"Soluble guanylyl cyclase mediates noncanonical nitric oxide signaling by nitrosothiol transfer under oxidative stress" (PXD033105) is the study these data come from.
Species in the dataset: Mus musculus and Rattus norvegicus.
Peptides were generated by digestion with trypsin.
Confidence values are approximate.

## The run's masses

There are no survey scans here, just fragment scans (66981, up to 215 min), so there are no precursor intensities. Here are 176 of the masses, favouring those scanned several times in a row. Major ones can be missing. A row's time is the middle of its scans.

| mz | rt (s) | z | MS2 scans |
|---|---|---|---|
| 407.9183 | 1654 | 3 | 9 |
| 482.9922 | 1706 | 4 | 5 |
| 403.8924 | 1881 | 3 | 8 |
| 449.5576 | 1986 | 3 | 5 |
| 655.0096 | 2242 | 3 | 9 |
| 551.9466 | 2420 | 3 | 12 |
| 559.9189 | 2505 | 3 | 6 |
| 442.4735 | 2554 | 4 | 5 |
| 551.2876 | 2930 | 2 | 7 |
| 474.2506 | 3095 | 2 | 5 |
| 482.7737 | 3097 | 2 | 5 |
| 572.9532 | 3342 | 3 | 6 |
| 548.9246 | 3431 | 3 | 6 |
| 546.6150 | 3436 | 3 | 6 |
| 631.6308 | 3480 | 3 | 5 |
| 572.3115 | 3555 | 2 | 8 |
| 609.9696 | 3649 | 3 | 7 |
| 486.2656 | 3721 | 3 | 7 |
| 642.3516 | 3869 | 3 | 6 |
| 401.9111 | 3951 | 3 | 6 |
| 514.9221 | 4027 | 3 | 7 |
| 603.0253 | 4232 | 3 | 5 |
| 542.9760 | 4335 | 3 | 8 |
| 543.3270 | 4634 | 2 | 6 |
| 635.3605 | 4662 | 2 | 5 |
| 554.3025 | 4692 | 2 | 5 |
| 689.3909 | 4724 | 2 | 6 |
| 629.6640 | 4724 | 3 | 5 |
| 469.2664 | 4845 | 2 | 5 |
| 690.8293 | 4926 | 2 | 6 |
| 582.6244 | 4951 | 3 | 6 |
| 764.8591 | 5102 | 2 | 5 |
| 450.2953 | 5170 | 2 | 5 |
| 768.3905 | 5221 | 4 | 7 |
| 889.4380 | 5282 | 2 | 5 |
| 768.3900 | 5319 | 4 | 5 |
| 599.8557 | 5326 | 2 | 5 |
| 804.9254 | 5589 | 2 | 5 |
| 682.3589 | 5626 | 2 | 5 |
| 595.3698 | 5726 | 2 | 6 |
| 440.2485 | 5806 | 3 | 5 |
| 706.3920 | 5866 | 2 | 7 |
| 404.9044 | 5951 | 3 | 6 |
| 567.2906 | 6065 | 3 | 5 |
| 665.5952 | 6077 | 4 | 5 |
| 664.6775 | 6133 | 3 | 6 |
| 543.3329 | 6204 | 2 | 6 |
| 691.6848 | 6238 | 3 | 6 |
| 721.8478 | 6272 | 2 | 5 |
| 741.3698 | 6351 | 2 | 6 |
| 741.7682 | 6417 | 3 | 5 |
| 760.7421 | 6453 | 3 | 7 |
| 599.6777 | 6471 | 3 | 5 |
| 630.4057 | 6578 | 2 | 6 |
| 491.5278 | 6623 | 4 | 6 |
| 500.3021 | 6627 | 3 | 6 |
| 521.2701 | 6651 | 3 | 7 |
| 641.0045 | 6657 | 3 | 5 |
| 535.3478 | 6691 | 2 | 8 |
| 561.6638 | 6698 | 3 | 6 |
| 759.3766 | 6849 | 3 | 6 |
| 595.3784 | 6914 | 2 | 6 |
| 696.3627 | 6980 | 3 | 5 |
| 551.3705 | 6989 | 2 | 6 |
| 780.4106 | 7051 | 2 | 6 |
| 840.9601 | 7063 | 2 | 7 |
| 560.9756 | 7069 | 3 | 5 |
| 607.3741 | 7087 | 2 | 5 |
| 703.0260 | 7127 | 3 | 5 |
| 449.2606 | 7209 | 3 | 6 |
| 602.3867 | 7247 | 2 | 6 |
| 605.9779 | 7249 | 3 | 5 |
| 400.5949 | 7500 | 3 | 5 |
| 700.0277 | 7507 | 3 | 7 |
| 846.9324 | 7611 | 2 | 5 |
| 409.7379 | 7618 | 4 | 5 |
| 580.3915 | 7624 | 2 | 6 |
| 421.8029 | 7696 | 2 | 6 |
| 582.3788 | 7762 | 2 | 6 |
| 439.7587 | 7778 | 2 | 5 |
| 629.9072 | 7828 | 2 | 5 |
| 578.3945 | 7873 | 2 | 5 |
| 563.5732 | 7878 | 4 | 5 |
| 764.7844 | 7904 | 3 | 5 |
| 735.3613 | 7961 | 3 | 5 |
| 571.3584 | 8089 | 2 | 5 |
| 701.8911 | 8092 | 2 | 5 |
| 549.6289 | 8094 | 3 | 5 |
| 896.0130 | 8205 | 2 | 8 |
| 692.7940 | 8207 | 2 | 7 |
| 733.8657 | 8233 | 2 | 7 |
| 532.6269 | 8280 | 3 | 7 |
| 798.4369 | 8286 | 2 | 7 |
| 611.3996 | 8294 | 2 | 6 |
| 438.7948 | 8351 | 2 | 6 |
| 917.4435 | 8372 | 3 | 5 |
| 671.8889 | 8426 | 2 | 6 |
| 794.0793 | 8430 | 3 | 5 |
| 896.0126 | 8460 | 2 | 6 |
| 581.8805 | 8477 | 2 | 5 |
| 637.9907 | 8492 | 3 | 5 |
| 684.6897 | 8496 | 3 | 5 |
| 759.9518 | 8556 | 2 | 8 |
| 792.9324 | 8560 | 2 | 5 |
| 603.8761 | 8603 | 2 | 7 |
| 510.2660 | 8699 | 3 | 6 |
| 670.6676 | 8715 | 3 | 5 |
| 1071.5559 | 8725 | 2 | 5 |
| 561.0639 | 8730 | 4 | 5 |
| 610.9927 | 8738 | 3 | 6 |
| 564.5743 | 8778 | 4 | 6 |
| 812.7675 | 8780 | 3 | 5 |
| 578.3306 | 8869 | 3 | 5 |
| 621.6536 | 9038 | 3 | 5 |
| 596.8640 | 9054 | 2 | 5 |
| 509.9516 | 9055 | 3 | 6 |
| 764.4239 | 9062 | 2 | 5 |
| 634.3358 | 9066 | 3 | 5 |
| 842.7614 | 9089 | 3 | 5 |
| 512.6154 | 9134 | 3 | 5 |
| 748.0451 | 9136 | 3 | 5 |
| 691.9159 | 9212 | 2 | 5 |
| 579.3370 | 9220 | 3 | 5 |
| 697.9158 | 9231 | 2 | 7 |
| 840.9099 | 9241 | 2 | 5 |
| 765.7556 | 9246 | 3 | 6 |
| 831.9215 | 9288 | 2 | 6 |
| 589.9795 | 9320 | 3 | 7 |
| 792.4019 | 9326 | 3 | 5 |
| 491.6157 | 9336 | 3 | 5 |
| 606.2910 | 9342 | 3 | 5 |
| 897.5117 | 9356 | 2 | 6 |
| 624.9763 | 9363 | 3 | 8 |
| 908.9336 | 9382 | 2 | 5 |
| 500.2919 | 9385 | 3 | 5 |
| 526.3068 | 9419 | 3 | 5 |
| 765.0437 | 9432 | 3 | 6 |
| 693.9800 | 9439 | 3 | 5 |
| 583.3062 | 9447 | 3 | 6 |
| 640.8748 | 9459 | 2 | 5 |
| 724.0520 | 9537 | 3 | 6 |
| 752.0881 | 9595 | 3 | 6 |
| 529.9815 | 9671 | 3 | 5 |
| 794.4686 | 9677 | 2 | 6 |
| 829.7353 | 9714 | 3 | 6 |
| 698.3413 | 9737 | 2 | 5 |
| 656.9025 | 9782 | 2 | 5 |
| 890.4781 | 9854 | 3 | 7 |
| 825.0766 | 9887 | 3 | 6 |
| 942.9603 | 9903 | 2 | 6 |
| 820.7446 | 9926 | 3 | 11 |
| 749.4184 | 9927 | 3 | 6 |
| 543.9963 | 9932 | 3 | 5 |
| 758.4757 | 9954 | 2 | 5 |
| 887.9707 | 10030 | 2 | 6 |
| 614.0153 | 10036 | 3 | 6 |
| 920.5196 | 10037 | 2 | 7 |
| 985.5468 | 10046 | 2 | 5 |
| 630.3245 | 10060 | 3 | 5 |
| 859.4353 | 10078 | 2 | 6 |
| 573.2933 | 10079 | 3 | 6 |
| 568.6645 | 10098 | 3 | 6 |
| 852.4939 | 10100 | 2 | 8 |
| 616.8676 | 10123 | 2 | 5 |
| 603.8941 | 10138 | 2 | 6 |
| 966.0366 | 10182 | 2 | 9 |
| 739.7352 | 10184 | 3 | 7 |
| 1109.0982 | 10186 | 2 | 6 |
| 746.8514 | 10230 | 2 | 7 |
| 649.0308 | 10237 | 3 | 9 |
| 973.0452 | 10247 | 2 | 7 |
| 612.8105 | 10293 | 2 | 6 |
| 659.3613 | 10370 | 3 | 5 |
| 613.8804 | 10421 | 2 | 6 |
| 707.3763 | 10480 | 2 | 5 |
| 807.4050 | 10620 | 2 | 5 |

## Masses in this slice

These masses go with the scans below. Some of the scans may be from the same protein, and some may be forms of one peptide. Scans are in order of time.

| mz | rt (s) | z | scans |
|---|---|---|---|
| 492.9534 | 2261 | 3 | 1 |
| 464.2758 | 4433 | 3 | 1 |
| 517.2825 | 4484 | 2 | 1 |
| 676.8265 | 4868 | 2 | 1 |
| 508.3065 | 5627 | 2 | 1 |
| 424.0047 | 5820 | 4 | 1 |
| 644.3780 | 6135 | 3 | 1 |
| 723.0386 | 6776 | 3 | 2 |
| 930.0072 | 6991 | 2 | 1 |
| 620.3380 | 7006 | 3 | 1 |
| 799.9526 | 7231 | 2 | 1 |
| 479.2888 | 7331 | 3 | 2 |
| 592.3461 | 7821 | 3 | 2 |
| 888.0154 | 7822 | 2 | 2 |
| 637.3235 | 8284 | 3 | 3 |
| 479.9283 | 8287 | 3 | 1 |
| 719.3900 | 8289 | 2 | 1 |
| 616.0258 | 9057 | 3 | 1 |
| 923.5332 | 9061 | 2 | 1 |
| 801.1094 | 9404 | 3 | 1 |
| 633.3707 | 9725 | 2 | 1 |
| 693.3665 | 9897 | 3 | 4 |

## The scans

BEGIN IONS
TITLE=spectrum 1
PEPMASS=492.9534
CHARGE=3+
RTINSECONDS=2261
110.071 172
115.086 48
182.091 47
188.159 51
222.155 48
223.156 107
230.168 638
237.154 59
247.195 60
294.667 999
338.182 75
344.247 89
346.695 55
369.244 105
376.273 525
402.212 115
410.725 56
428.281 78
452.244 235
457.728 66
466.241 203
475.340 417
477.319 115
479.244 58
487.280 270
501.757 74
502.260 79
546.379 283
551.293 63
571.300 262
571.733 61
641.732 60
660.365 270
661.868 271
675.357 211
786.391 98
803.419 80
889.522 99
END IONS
Annotation: 230.17 whole tag; 237.15 b2++; 294.67 b3++; 338.18 b4++; 376.27 y1; 402.21 b5++; 457.73 b6-NH3++; 466.24 b6++; 475.34 y2; 487.28 prec-NH3+++; 501.76 b7++; 502.26 b7++ isotope; 546.38 y3; 551.29 b8++; 571.30 b3-NH3; 675.36 b4; 786.39 b5-NH3; 803.42 b5; 889.52 y6
Plausible peptides: {"(+229.16)-RSDSQQAVK(+229.16)": "99%"}

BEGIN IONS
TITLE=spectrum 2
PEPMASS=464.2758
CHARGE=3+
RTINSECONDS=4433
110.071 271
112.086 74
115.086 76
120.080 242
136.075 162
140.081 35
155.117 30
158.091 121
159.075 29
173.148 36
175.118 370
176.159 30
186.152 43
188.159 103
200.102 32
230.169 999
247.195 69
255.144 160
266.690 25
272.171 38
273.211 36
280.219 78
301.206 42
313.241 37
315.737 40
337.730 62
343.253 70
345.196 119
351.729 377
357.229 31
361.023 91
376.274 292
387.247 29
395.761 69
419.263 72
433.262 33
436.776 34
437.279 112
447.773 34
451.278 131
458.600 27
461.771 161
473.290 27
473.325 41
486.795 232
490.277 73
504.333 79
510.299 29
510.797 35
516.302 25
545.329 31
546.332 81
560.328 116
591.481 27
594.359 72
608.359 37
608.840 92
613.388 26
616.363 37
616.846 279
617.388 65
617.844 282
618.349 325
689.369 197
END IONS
Annotation: 112.09 imm R-NH3; 120.08 imm F; 158.09 y1-NH3; 175.12 y1; 230.17 whole tag; 255.14 y2-NH3; 272.17 y2; 351.73 b2++; 387.25 b3++; 451.28 b4++; 458.60 prec-NH3+++; 486.80 b5++; 490.28 y4; 560.33 b6++; 689.37 y6
Plausible peptides: {"(+229.16)-K(+229.16)DAQAFPR": "99%"}

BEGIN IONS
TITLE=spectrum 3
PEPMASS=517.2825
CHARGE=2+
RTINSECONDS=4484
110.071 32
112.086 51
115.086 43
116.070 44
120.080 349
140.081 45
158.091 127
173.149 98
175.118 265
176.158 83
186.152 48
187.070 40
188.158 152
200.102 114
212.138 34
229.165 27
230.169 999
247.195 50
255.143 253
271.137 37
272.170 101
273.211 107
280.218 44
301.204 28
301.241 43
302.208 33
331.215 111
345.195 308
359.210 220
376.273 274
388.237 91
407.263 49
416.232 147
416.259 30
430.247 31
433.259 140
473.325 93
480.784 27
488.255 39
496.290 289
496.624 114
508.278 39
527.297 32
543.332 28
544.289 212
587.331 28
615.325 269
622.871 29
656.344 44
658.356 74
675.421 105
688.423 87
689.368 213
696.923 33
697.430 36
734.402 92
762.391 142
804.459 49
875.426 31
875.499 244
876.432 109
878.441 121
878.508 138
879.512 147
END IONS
Against scan 2, this peptide measures about 357.26 Da lighter. Shared peaks include that scan's y1, y2 and y6.
Annotation: 112.09 imm R-NH3; 120.08 imm F; 158.09 y1-NH3; 175.12 y1; 230.17 whole tag; 255.14 y2-NH3; 271.14 AQA internal; 272.17 y2; 345.20 b1; 388.24 a2; 416.23 b2; 508.28 prec-H2O++; 544.29 b3; 587.33 a4; 615.33 b4; 689.37 y6; 734.40 a5; 762.39 b5
Plausible peptides: {"(+229.16)-DAQAFPR": "99%"}

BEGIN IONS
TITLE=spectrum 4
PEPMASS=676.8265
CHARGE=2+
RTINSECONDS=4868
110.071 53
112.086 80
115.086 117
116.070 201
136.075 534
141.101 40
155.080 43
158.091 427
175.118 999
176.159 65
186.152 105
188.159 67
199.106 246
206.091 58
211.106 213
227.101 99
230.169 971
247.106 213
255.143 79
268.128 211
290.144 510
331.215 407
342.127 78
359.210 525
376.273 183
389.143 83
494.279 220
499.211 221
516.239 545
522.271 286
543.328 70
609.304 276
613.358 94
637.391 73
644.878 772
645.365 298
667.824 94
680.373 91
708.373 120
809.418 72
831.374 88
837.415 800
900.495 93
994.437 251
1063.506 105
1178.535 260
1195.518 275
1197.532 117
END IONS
Annotation: 112.09 imm R-NH3; 136.08 imm Y; 158.09 y1-NH3; 175.12 y1; 199.11 EP-CO internal; 227.10 EP internal; 230.17 whole tag; 290.14 y2; 331.22 a1; 342.13 PED internal; 359.21 b1; 494.28 a2; 499.21 y4-NH3; 516.24 y4; 522.27 b2; 609.30 b3; 667.82 prec-H2O++; 680.37 a4; 708.37 b4; 809.42 a5; 831.37 y7; 837.42 b5; 994.44 y8; 1063.51 b7; 1178.54 b8
Plausible peptides: {"(+229.16)-EYSVEPEDR": "99%"}

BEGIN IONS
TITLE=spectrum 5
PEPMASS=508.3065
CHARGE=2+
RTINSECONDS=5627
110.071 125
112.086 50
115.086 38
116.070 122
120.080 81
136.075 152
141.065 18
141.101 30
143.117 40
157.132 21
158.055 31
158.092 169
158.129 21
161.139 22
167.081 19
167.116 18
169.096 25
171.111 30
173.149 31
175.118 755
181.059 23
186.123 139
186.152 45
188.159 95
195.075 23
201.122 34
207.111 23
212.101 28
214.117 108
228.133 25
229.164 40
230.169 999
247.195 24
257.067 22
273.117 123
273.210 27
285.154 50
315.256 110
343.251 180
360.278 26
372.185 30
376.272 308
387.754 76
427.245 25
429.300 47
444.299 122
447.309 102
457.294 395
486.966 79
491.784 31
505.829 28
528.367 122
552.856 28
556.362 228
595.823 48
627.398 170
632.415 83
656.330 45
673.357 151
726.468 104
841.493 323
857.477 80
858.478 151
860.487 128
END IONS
Annotation: 112.09 imm R-NH3; 143.12 VA-CO internal; 158.09 y1-NH3; 171.11 VA internal; 175.12 y1; 186.12 NV-CO internal; 214.12 NV internal; 230.17 whole tag; 273.12 y2-NH3; 285.15 NVA internal; 315.26 a1; 343.25 b1; 372.19 y3-NH3; 429.30 a2; 457.29 b2; 528.37 a3; 556.36 b3; 627.40 b4; 656.33 y6-NH3; 673.36 y6; 726.47 b5; 841.49 b6
Plausible peptides: {"(+229.16)-INVAVDR": "95%"}

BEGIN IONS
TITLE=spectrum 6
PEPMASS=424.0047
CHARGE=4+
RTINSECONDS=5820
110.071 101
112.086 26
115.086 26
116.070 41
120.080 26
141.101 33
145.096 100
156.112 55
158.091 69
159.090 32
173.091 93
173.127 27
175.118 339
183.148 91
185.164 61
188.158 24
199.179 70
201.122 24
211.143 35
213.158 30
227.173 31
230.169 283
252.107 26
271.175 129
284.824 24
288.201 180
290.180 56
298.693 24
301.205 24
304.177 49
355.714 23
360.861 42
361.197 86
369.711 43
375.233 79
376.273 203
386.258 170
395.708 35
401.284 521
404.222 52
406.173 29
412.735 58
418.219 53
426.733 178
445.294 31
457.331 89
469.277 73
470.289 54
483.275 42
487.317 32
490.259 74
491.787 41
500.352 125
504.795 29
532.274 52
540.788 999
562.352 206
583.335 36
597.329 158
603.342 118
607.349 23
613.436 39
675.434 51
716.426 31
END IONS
Annotation: 110.07 imm H; 112.09 imm R-NH3; 158.09 y1-NH3; 175.12 y1; 185.16 LV-CO internal; 199.18 II-CO internal; 213.16 LV internal; 227.17 II internal; 230.17 whole tag; 252.11 HN internal; 271.18 y2-NH3; 284.82 b5+++; 288.20 y2; 304.18 b3-NH3++; 360.86 b7+++; 361.20 b4-NH3++; 369.71 b4++; 401.28 y3; 418.22 b5-NH3++; 426.73 b5++; 469.28 b10+++; 470.29 b2-NH3; 483.28 b6++; 487.32 b2; 500.35 y4; 532.27 b7-NH3++; 540.79 b7++; 597.33 b8++; 607.35 b3-NH3; 613.44 y5
Plausible peptides: {"(+229.16)-TRHNNLDLVIIR": "99%"}

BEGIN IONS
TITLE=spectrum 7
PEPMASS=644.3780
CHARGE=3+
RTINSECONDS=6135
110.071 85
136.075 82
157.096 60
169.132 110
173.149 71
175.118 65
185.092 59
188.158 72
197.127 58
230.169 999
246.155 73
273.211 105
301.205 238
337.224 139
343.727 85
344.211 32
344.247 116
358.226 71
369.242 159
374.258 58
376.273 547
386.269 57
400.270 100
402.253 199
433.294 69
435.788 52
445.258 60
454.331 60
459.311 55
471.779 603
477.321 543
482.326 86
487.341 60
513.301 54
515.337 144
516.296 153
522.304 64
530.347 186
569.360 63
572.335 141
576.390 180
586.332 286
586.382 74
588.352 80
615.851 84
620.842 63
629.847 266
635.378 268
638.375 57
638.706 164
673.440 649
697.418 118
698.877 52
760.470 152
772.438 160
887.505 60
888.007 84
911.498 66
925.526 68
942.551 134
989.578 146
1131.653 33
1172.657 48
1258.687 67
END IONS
Annotation: 157.10 SP-CO internal; 169.13 PV-CO internal; 185.09 SP internal; 197.13 PV internal; 230.17 whole tag; 337.22 y4++; 376.27 y1; 386.27 b1; 459.31 y2-H2O; 471.78 b6++; 477.32 y2; 482.33 b2-NH3; 513.30 b7-H2O++; 522.30 b7++; 569.36 b3-NH3; 576.39 y3; 586.33 b8++; 586.38 b3; 620.84 b9-H2O++; 629.85 b9++; 638.38 prec-H2O+++; 638.71 prec-NH3+++; 673.44 y4; 697.42 b4-NH3; 760.47 y5; 925.53 b6-NH3; 942.55 b6; 989.58 y7; 1258.69 b9
Plausible peptides: {"(+229.16)-RISQLDTQSPVTK(+229.16)": "99%"}
Likely co-fragmented peptide: (+229.16)-ATLPSPDK(+229.16) (2+, m/z 643.89): 402.25 b2; 515.34 b3; 588.35 y3; 772.44 y5; 911.50 b7

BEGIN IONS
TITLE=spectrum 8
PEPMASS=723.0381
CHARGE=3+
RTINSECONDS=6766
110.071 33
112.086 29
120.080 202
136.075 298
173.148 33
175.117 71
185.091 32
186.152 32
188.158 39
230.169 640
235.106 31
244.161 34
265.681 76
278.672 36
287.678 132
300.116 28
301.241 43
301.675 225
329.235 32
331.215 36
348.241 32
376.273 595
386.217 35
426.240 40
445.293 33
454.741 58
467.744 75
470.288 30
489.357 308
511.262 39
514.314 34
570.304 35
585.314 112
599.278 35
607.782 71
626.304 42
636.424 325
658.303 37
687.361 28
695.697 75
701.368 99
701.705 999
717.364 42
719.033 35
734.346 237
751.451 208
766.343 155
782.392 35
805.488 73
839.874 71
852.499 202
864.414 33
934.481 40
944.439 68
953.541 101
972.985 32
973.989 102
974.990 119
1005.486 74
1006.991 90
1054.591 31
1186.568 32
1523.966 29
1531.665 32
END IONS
Annotation: 112.09 imm R-NH3; 120.08 imm F; 136.08 imm Y; 230.17 whole tag; 244.16 b2++; 301.68 b3++; 331.22 b1; 376.27 y1; 470.29 b2-NH3; 489.36 y2; 585.31 b3-NH3; 599.28 b9-NH3++; 607.78 b9++; 636.42 y3; 658.30 b10++; 701.71 prec-CH4SO+++; 717.36 prec-NH3+++; 751.45 y4; 766.34 b12++; 839.87 b13++; 852.50 y5; 953.54 y6; 1054.59 y7; 1531.67 b12
Plausible peptides: {"(+229.16)-TRDM(+15.99)GGYSTTTDFIK(+229.16)": "99%"}

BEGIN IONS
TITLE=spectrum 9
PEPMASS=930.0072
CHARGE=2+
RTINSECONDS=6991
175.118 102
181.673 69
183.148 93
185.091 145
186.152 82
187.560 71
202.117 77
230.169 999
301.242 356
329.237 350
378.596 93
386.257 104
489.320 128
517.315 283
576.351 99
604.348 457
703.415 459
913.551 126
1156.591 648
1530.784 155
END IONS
Annotation: 175.12 y1; 185.09 PS internal; 230.17 whole tag; 301.24 a1; 329.24 b1; 489.32 a3; 517.32 b3; 576.35 a4; 604.35 b4; 703.42 b5; 913.55 b7; 1156.59 y12
Plausible peptides: {"(+229.16)-VTSSVPLPSGGTSTPSR": "90%"}

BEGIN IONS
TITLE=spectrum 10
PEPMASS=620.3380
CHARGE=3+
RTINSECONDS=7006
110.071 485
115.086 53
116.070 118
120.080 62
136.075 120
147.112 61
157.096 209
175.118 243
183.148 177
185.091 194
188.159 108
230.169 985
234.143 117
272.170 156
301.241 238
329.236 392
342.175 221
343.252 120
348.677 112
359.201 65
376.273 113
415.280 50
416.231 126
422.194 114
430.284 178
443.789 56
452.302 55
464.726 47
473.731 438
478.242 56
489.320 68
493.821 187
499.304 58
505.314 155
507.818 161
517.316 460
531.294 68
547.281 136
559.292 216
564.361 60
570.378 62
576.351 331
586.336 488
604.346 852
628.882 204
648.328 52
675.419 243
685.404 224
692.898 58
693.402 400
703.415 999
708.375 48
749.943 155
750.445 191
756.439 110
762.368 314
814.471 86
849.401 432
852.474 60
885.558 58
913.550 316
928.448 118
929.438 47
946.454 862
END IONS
The same neutral mass as scan 9, at another charge and at about the same time. Shared peaks include scan 9's b1, b3, b4, b5, b7 and y1.
Annotation: 157.10 PS-CO internal; 175.12 y1; 185.09 PS internal; 230.17 whole tag; 301.24 a1; 329.24 b1; 342.18 y3-NH3; 359.20 y3; 430.28 b2; 464.73 y10-H2O++; 473.73 y10++; 489.32 a3; 499.30 b3-H2O; 517.32 b3; 547.28 y5; 576.35 a4; 586.34 b4-H2O; 604.35 b4; 648.33 y6; 675.42 a5; 685.40 b5-H2O; 703.42 b5; 762.37 y8; 849.40 y9; 885.56 a7; 913.55 b7; 928.45 y10-H2O; 946.45 y10
Plausible peptides: {"(+229.16)-VTSSVPLPSGGTSTPSR": "99%"}

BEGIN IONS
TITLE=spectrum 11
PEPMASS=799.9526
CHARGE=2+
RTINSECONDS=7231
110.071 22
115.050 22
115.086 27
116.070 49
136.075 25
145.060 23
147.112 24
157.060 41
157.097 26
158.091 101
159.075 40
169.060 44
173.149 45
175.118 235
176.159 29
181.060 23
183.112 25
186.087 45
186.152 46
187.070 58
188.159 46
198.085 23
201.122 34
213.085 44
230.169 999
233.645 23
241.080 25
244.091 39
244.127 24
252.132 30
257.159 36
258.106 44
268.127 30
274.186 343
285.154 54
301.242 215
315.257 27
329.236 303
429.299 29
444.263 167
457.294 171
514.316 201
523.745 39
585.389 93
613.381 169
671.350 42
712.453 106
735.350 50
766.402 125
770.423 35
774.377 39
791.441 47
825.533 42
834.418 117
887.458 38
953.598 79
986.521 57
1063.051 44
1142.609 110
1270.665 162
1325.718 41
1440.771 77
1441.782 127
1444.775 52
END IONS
Annotation: 115.05 GG internal; 157.10 GV internal; 158.09 y1-NH3; 159.08 GE-CO internal; 169.06 GE-H2O internal; 175.12 y1; 186.09 QG internal; 187.07 GE internal; 230.17 whole tag; 244.09 GGE internal; 257.16 y2-NH3; 274.19 y2; 285.15 QGV internal; 301.24 a1; 329.24 b1; 429.30 a2; 457.29 b2; 514.32 b3; 585.39 a4; 613.38 b4; 712.45 b5; 774.38 y7; 791.44 prec-NH3++; 825.53 b6; 887.46 y8; 953.60 b7; 986.52 y9; 1142.61 y11; 1270.67 y12; 1325.72 b11
Plausible peptides: {"(+229.16)-VQGVVLQGGEEVR": "99%"}

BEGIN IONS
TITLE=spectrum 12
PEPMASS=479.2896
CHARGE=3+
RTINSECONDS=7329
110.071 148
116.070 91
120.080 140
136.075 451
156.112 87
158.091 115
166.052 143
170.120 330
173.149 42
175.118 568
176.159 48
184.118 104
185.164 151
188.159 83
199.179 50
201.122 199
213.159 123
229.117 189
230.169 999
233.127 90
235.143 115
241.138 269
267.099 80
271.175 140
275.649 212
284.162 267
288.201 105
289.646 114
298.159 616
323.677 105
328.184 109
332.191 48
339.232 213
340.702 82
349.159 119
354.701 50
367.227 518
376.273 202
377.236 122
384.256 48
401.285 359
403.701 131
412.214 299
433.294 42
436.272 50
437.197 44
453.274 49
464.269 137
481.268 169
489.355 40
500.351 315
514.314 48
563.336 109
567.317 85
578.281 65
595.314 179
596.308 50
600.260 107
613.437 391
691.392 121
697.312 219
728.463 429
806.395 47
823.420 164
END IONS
Against scan 6, the neutral mass is about 257.14 Da lighter. The peaks in common include scan 6's y1, y2, y3, y4 and y5. Shifted by that mass, divided by the ion's charge: scan 6's b4++ to 241.14 (b2++ here), b5++ to 298.16 (b3++ here), b6++ to 354.70 (b4++ here), b7++ to 412.21 (b5++ here).
Annotation: 110.07 imm H; 158.09 y1-NH3; 175.12 y1; 184.12 b1++; 185.16 LV-CO internal; 201.12 LD-CO internal; 213.16 LV internal; 229.12 LD internal; 230.17 whole tag; 241.14 b2++; 271.18 y2-NH3; 288.20 y2; 289.65 b3-NH3++; 298.16 b3++; 328.18 DLV internal; 339.23 a1; 354.70 b4++; 367.23 b1; 384.26 y3-NH3; 401.29 y3; 403.70 b5-NH3++; 412.21 b5++; 453.27 a2; 481.27 b2; 500.35 y4; 567.32 a3; 578.28 b3-NH3; 595.31 b3; 613.44 y5; 728.46 y6; 806.40 b5-NH3; 823.42 b5
Plausible peptides: {"(+229.16)-HNNLDLVIIR": "99%"}

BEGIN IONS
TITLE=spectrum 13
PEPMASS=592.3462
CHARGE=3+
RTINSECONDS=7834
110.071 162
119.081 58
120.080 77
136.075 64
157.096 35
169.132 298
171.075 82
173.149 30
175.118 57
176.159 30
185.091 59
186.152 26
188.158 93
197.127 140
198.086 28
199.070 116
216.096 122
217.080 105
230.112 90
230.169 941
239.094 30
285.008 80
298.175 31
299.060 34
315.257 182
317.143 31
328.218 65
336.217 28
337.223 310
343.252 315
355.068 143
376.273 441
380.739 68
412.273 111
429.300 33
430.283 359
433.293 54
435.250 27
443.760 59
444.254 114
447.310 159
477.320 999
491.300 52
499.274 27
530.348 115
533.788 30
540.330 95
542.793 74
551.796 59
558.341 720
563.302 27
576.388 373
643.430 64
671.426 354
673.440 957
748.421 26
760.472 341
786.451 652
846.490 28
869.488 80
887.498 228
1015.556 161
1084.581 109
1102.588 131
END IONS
Compared with scan 7, the neutral mass is about 156.10 Da lighter. The peaks in common include that scan's y1, y2, y3, y4, y4++ and y5. Shifted by that mass: that scan's b3 to 430.28 (b2 here), b6 to 786.45 (b5 here), b9 to 1102.59 (b8 here).
Annotation: 157.10 SP-CO internal; 169.13 PV-CO internal; 185.09 SP internal; 197.13 PV internal; 198.09 SQ-H2O internal; 199.07 DT-H2O internal; 216.10 SQ internal; 217.08 DT internal; 230.11 TQ internal; 230.17 whole tag; 298.18 PVT internal; 315.26 a1; 317.14 TQS internal; 328.22 y4-H2O++; 337.22 y4++; 343.25 b1; 376.27 y1; 380.74 y5++; 412.27 b2-H2O; 430.28 b2; 477.32 y2; 530.35 a3; 540.33 b3-H2O; 558.34 b3; 576.39 y3; 643.43 a4; 671.43 b4; 673.44 y4; 760.47 y5; 786.45 b5; 869.49 b6-H2O; 887.50 b6; 1015.56 b7; 1084.58 b8-H2O; 1102.59 b8
Plausible peptides: {"(+229.16)-ISQLDTQSPVTK(+229.16)": "99%"}

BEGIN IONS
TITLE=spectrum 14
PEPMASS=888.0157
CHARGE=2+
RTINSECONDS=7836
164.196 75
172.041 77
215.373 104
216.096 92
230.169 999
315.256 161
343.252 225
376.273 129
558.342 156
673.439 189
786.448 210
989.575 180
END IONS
Same neutral mass as scan 13, at another charge and at about the same time. The peaks in common include that scan's b1, b3, b5, y1 and y4.
Annotation: 216.10 SQ internal; 230.17 whole tag; 315.26 a1; 343.25 b1; 376.27 y1; 558.34 b3; 673.44 y4; 786.45 b5; 989.58 y7
Plausible peptides: {"(+229.16)-ISQLDTQSPVTK(+229.16)": "90%"}

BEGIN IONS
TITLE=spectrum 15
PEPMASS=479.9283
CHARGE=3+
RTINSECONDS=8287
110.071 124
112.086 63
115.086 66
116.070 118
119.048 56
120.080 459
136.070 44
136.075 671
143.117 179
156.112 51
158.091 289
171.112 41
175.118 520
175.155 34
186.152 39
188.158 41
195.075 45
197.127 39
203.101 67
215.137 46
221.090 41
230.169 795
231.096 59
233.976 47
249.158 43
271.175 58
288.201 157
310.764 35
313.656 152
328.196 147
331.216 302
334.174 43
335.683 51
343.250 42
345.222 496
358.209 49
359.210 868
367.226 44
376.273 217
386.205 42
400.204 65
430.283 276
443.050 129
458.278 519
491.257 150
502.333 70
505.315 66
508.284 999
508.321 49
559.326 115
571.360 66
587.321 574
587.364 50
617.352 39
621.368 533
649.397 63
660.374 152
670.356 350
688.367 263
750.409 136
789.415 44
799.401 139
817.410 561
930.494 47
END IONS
Annotation: 112.09 imm R-NH3; 136.08 imm Y; 143.12 GL-CO internal; 158.09 y1-NH3; 171.11 GL internal; 175.12 y1; 203.10 ET-CO internal; 221.09 YG internal; 230.17 whole tag; 231.10 ET internal; 271.18 y2-NH3; 288.20 y2; 328.20 y3-NH3; 331.22 a1; 334.17 IYG internal; 345.22 y3; 359.21 b1; 430.28 a2; 458.28 b2; 491.26 y4-NH3; 508.28 y4; 559.33 a3; 587.32 b3; 621.37 y5; 660.37 a4; 670.36 b4-H2O; 688.37 b4; 750.41 y6; 789.42 a5; 799.40 b5-H2O; 817.41 b5; 930.49 b6
Plausible peptides: {"(+229.16)-EVETEIYGLR": "99%"}

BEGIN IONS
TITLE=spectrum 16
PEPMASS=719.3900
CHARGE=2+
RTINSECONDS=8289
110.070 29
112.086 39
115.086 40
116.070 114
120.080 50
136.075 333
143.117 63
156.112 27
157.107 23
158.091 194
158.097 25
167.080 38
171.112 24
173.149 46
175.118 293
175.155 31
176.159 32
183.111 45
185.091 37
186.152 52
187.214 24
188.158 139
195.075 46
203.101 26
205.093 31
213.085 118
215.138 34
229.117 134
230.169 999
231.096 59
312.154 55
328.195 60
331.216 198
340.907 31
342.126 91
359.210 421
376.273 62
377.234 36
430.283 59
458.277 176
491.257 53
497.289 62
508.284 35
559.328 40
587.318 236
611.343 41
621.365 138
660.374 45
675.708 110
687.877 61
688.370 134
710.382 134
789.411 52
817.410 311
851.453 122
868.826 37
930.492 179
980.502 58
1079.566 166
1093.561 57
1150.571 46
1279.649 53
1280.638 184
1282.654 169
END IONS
Same neutral mass as scan 15, at another charge and at about the same time. Shared peaks include scan 15's b2, b3, b4, b5, b6, y1, y4 and y5.
Annotation: 112.09 imm R-NH3; 136.08 imm Y; 143.12 GL-CO internal; 157.11 y1-H2O; 158.09 y1-NH3; 171.11 GL internal; 175.12 y1; 203.10 ET-CO internal; 213.09 ET-H2O internal; 229.12 VE internal; 230.17 whole tag; 231.10 ET internal; 328.20 y3-NH3; 331.22 a1; 359.21 b1; 430.28 a2; 458.28 b2; 491.26 y4-NH3; 508.28 y4; 559.33 a3; 587.32 b3; 621.37 y5; 660.37 a4; 688.37 b4; 710.38 prec-H2O++; 789.41 a5; 817.41 b5; 851.45 y7; 930.49 b6; 980.50 y8; 1079.57 y9; 1093.56 b7; 1150.57 b8
Plausible peptides: {"(+229.16)-EVETEIYGLR": "99%"}

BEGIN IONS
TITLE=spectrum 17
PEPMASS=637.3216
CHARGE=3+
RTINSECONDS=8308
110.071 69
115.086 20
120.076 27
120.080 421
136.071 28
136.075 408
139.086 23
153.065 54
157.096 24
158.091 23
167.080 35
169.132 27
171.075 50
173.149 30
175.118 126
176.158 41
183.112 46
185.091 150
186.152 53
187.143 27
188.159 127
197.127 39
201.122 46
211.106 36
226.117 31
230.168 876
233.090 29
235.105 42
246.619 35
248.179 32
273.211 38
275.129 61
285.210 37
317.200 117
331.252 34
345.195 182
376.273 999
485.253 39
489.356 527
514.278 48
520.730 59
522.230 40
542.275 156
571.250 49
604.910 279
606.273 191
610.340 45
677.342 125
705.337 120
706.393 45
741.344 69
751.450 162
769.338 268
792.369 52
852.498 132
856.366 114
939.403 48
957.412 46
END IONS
Compared with scan 8, this peptide measures about 257.15 Da lighter. Shared peaks include that scan's y1, y2, y4 and y5.
Annotation: 120.08 imm F; 136.08 imm Y; 230.17 whole tag; 317.20 a1; 345.20 b1; 376.27 y1; 485.25 b3-CH4SO; 489.36 y2; 542.28 b4-CH4SO; 606.27 b4; 705.34 b5-CH4SO; 741.34 a5; 751.45 y4; 769.34 b5; 792.37 b6-CH4SO; 852.50 y5; 856.37 b6; 939.40 b7-H2O; 957.41 b7
Plausible peptides: {"(+229.16)-DM(+15.99)GGYSTTTDFIK(+229.16)": "99%"}

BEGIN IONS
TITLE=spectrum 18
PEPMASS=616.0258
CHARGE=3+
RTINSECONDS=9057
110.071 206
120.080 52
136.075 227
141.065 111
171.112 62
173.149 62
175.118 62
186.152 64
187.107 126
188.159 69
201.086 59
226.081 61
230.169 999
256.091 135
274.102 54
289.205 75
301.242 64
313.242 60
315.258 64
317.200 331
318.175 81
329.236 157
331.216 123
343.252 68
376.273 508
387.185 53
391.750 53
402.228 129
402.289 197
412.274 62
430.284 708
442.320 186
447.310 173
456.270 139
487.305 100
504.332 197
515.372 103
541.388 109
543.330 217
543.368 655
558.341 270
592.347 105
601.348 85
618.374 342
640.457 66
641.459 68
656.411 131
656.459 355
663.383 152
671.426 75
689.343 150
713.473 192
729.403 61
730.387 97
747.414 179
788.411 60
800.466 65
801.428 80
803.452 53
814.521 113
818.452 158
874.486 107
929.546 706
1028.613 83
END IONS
Annotation: 171.11 LG internal; 201.09 AE internal; 230.17 whole tag; 256.09 GTD-H2O internal; 274.10 GTD internal; 289.21 a1; 317.20 b1; 376.27 y1; 387.19 LGTD internal; 402.29 a2; 412.27 b2-H2O; 430.28 b2; 487.31 y2-NH3; 504.33 y2; 515.37 a3; 543.37 b3; 601.35 y3-NH3; 618.37 y3; 713.47 b5; 729.40 y4-H2O; 730.39 y4-NH3; 747.41 y4; 801.43 y5-NH3; 814.52 b6; 818.45 y5; 929.55 b7; 1028.61 b8
Plausible peptides: {"(+229.16)-SLLLGTDVAENQK(+229.16)": "99%"}
Likely co-fragmented peptide: (+229.16)-VVDLM(+15.99)AYM(+15.99)ASK(+229.16)E (3+, m/z 616.33): 543.33 b3; 592.35 y3; 656.41 b4; 663.38 y4; 803.45 b5; 874.49 b6

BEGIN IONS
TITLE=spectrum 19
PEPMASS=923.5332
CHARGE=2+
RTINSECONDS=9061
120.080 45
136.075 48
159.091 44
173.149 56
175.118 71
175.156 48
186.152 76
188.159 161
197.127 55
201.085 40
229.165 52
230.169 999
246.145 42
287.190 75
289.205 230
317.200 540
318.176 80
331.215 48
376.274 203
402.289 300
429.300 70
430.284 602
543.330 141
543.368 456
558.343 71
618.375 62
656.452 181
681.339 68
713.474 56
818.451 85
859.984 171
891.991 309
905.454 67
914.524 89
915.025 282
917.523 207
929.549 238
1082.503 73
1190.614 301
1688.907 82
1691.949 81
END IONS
Same neutral mass as scan 18, at another charge and at about the same time. Shared peaks include that scan's b1, b2, b3, b5, b7, y1, y3 and y5.
Annotation: 201.09 AE internal; 230.17 whole tag; 289.21 a1; 317.20 b1; 376.27 y1; 402.29 a2; 430.28 b2; 543.37 b3; 618.38 y3; 656.45 b4; 713.47 b5; 818.45 y5; 914.52 prec-H2O++; 915.03 prec-NH3++; 917.52 y6; 929.55 b7; 1190.61 y9
Plausible peptides: {"(+229.16)-SLLLGTDVAENQK(+229.16)": "99%"}

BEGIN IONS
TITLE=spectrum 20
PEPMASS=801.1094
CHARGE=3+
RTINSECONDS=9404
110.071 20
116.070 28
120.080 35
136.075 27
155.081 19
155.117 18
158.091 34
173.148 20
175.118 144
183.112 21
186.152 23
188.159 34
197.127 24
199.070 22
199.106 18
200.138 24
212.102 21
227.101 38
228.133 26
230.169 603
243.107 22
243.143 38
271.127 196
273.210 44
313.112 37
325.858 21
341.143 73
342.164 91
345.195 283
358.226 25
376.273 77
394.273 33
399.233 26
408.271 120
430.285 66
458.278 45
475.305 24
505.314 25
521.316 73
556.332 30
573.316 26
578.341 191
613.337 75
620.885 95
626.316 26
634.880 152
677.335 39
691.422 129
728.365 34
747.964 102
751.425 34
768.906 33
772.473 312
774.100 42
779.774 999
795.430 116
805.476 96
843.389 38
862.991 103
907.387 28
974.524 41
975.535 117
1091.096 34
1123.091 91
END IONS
Annotation: 158.09 y1-NH3; 175.12 y1; 230.17 whole tag; 341.14 PEN internal; 345.20 b1; 399.23 y3-NH3; 408.27 b3++; 430.29 a2; 458.28 b2; 521.32 b5++; 578.34 b6++; 613.34 y5-CH4SO; 634.88 b7++; 677.34 y5; 691.42 b8++; 728.37 y6-CH4SO; 747.96 b9++; 779.77 prec-CH4SO+++; 795.43 prec-NH3+++; 805.48 b10++; 843.39 y7-CH4SO; 862.99 b11++; 907.39 y7
Plausible peptides: {"(+229.16)-DLK(+229.16)PENILLDDNM(+15.99)QIR": "99%"}

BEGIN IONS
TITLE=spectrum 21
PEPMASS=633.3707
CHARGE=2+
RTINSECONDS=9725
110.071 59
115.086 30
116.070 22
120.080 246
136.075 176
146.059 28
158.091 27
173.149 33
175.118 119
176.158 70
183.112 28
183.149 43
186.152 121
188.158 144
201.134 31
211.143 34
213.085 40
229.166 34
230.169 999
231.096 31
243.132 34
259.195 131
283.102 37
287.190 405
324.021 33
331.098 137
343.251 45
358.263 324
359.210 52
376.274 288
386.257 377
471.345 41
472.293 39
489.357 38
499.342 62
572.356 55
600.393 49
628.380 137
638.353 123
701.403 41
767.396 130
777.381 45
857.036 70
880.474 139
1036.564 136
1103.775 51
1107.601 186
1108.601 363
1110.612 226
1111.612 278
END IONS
Annotation: 230.17 whole tag; 259.20 a1; 287.19 b1; 358.26 a2; 376.27 y1; 386.26 b2; 471.35 a3; 489.36 y2; 499.34 b3; 628.38 b4; 638.35 y3; 767.40 y4; 777.38 b5; 880.47 y5
Plausible peptides: {"(+229.16)-GVIEC(+45.99)LK(+229.16)": "99%"}

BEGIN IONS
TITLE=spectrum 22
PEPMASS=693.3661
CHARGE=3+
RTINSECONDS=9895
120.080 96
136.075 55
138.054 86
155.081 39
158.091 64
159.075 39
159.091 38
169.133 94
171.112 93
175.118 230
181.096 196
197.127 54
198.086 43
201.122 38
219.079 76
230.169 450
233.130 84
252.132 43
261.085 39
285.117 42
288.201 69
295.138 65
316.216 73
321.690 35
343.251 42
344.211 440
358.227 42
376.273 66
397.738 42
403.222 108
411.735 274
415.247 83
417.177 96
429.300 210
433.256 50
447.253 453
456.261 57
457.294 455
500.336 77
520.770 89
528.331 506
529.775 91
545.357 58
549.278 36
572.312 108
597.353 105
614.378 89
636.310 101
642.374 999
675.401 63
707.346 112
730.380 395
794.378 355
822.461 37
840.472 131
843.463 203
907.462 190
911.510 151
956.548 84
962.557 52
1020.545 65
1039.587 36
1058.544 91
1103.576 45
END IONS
Annotation: 158.09 y1-NH3; 159.08 SA internal; 175.12 y1; 201.12 LS internal; 219.08 AM(+15.99) internal; 230.17 whole tag; 288.20 y2; 316.22 a1; 344.21 b1; 417.18 PTAM(+15.99) internal; 429.30 a2; 457.29 b2; 500.34 a3; 528.33 b3; 549.28 y4; 572.31 y5-CH4SO; 614.38 a4; 636.31 y5; 642.37 b4; 707.35 y6; 730.38 y7-CH4SO; 794.38 y7; 822.46 b6-H2O; 840.47 b6; 843.46 y8-CH4SO; 907.46 y8; 911.51 b7; 956.55 y9-CH4SO; 1020.55 y9; 1058.54 b8; 1103.58 y10-CH4SO
Plausible peptides: {"(+229.16)-NIANPTAM(+15.99)LLSASNM(+15.99)LR": "99%"}

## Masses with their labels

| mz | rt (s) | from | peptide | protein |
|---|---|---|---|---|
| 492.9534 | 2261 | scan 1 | (+229.16)-RSDSQQAVK(+229.16) | Snx17 |
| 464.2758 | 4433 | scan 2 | (+229.16)-K(+229.16)DAQAFPR | Pyroxd2 |
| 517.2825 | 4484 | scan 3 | (+229.16)-DAQAFPR | Pyroxd2 |
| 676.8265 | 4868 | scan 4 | (+229.16)-EYSVEPEDR | Riox2 |
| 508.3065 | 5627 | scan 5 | (+229.16)-INVAVDR | Pyroxd2 |
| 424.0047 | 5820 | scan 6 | (+229.16)-TRHNNLDLVIIR | Idh3B |
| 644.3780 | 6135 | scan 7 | (+229.16)-RISQLDTQSPVTK(+229.16) | Pyroxd2 |
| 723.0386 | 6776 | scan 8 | (+229.16)-TRDM(+15.99)GGYSTTTDFIK(+229.16) | Idh3B |
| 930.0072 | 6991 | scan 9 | (+229.16)-VTSSVPLPSGGTSTPSR | Snx17 |
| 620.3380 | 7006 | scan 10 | (+229.16)-VTSSVPLPSGGTSTPSR | Snx17 |
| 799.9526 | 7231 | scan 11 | (+229.16)-VQGVVLQGGEEVR | Pyroxd2 |
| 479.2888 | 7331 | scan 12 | (+229.16)-HNNLDLVIIR | Idh3B |
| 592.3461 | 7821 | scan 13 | (+229.16)-ISQLDTQSPVTK(+229.16) | Pyroxd2 |
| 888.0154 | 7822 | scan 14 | (+229.16)-ISQLDTQSPVTK(+229.16) | Pyroxd2 |
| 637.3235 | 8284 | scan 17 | (+229.16)-DM(+15.99)GGYSTTTDFIK(+229.16) | Idh3B |
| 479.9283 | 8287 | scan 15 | (+229.16)-EVETEIYGLR | Riox2 |
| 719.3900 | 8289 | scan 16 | (+229.16)-EVETEIYGLR | Riox2 |
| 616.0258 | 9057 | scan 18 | (+229.16)-SLLLGTDVAENQK(+229.16) | Pyroxd2 |
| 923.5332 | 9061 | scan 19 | (+229.16)-SLLLGTDVAENQK(+229.16) | Pyroxd2 |
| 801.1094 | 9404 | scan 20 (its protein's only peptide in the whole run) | (+229.16)-DLK(+229.16)PENILLDDNM(+15.99)QIR | Phkg2 (rests on one peptide) |
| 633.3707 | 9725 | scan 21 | (+229.16)-GVIEC(+45.99)LK(+229.16) | Idh3B |
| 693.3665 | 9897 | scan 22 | (+229.16)-NIANPTAM(+15.99)LLSASNM(+15.99)LR | Idh3B |

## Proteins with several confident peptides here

- Scans 1, 9 and 10: 2 peptides of Sorting nexin-17 (Snx17, Q6AYS6, Rattus norvegicus). These scans cover residues 323-339 and 406-414 of its 470 residues.
- Scans 2, 3, 5, 7, 11, 13, 14, 18 and 19: 7 peptides of Pyridine nucleotide-disulfide oxidoreductase domain-containing protein 2 (Pyroxd2, Q68FT3, Rattus norvegicus). These scans cover residues 134-146, 154-161, 322-334 and 364-383 of its 581 residues.
- Scans 4, 15 and 16: 2 peptides of Ribosomal oxygenase 2 (Riox2, Q8CFC1, Rattus norvegicus). These scans cover residues 208-216 and 409-418 of its 465 residues.
- Scans 6, 8, 12, 17, 21 and 22: 6 peptides of Isocitrate dehydrogenase [NAD] subunit beta, mitochondrial (Idh3B, Q68FX0, Rattus norvegicus). These scans cover residues 153-164, 181-187, 318-334 and 360-374 of its 385 residues.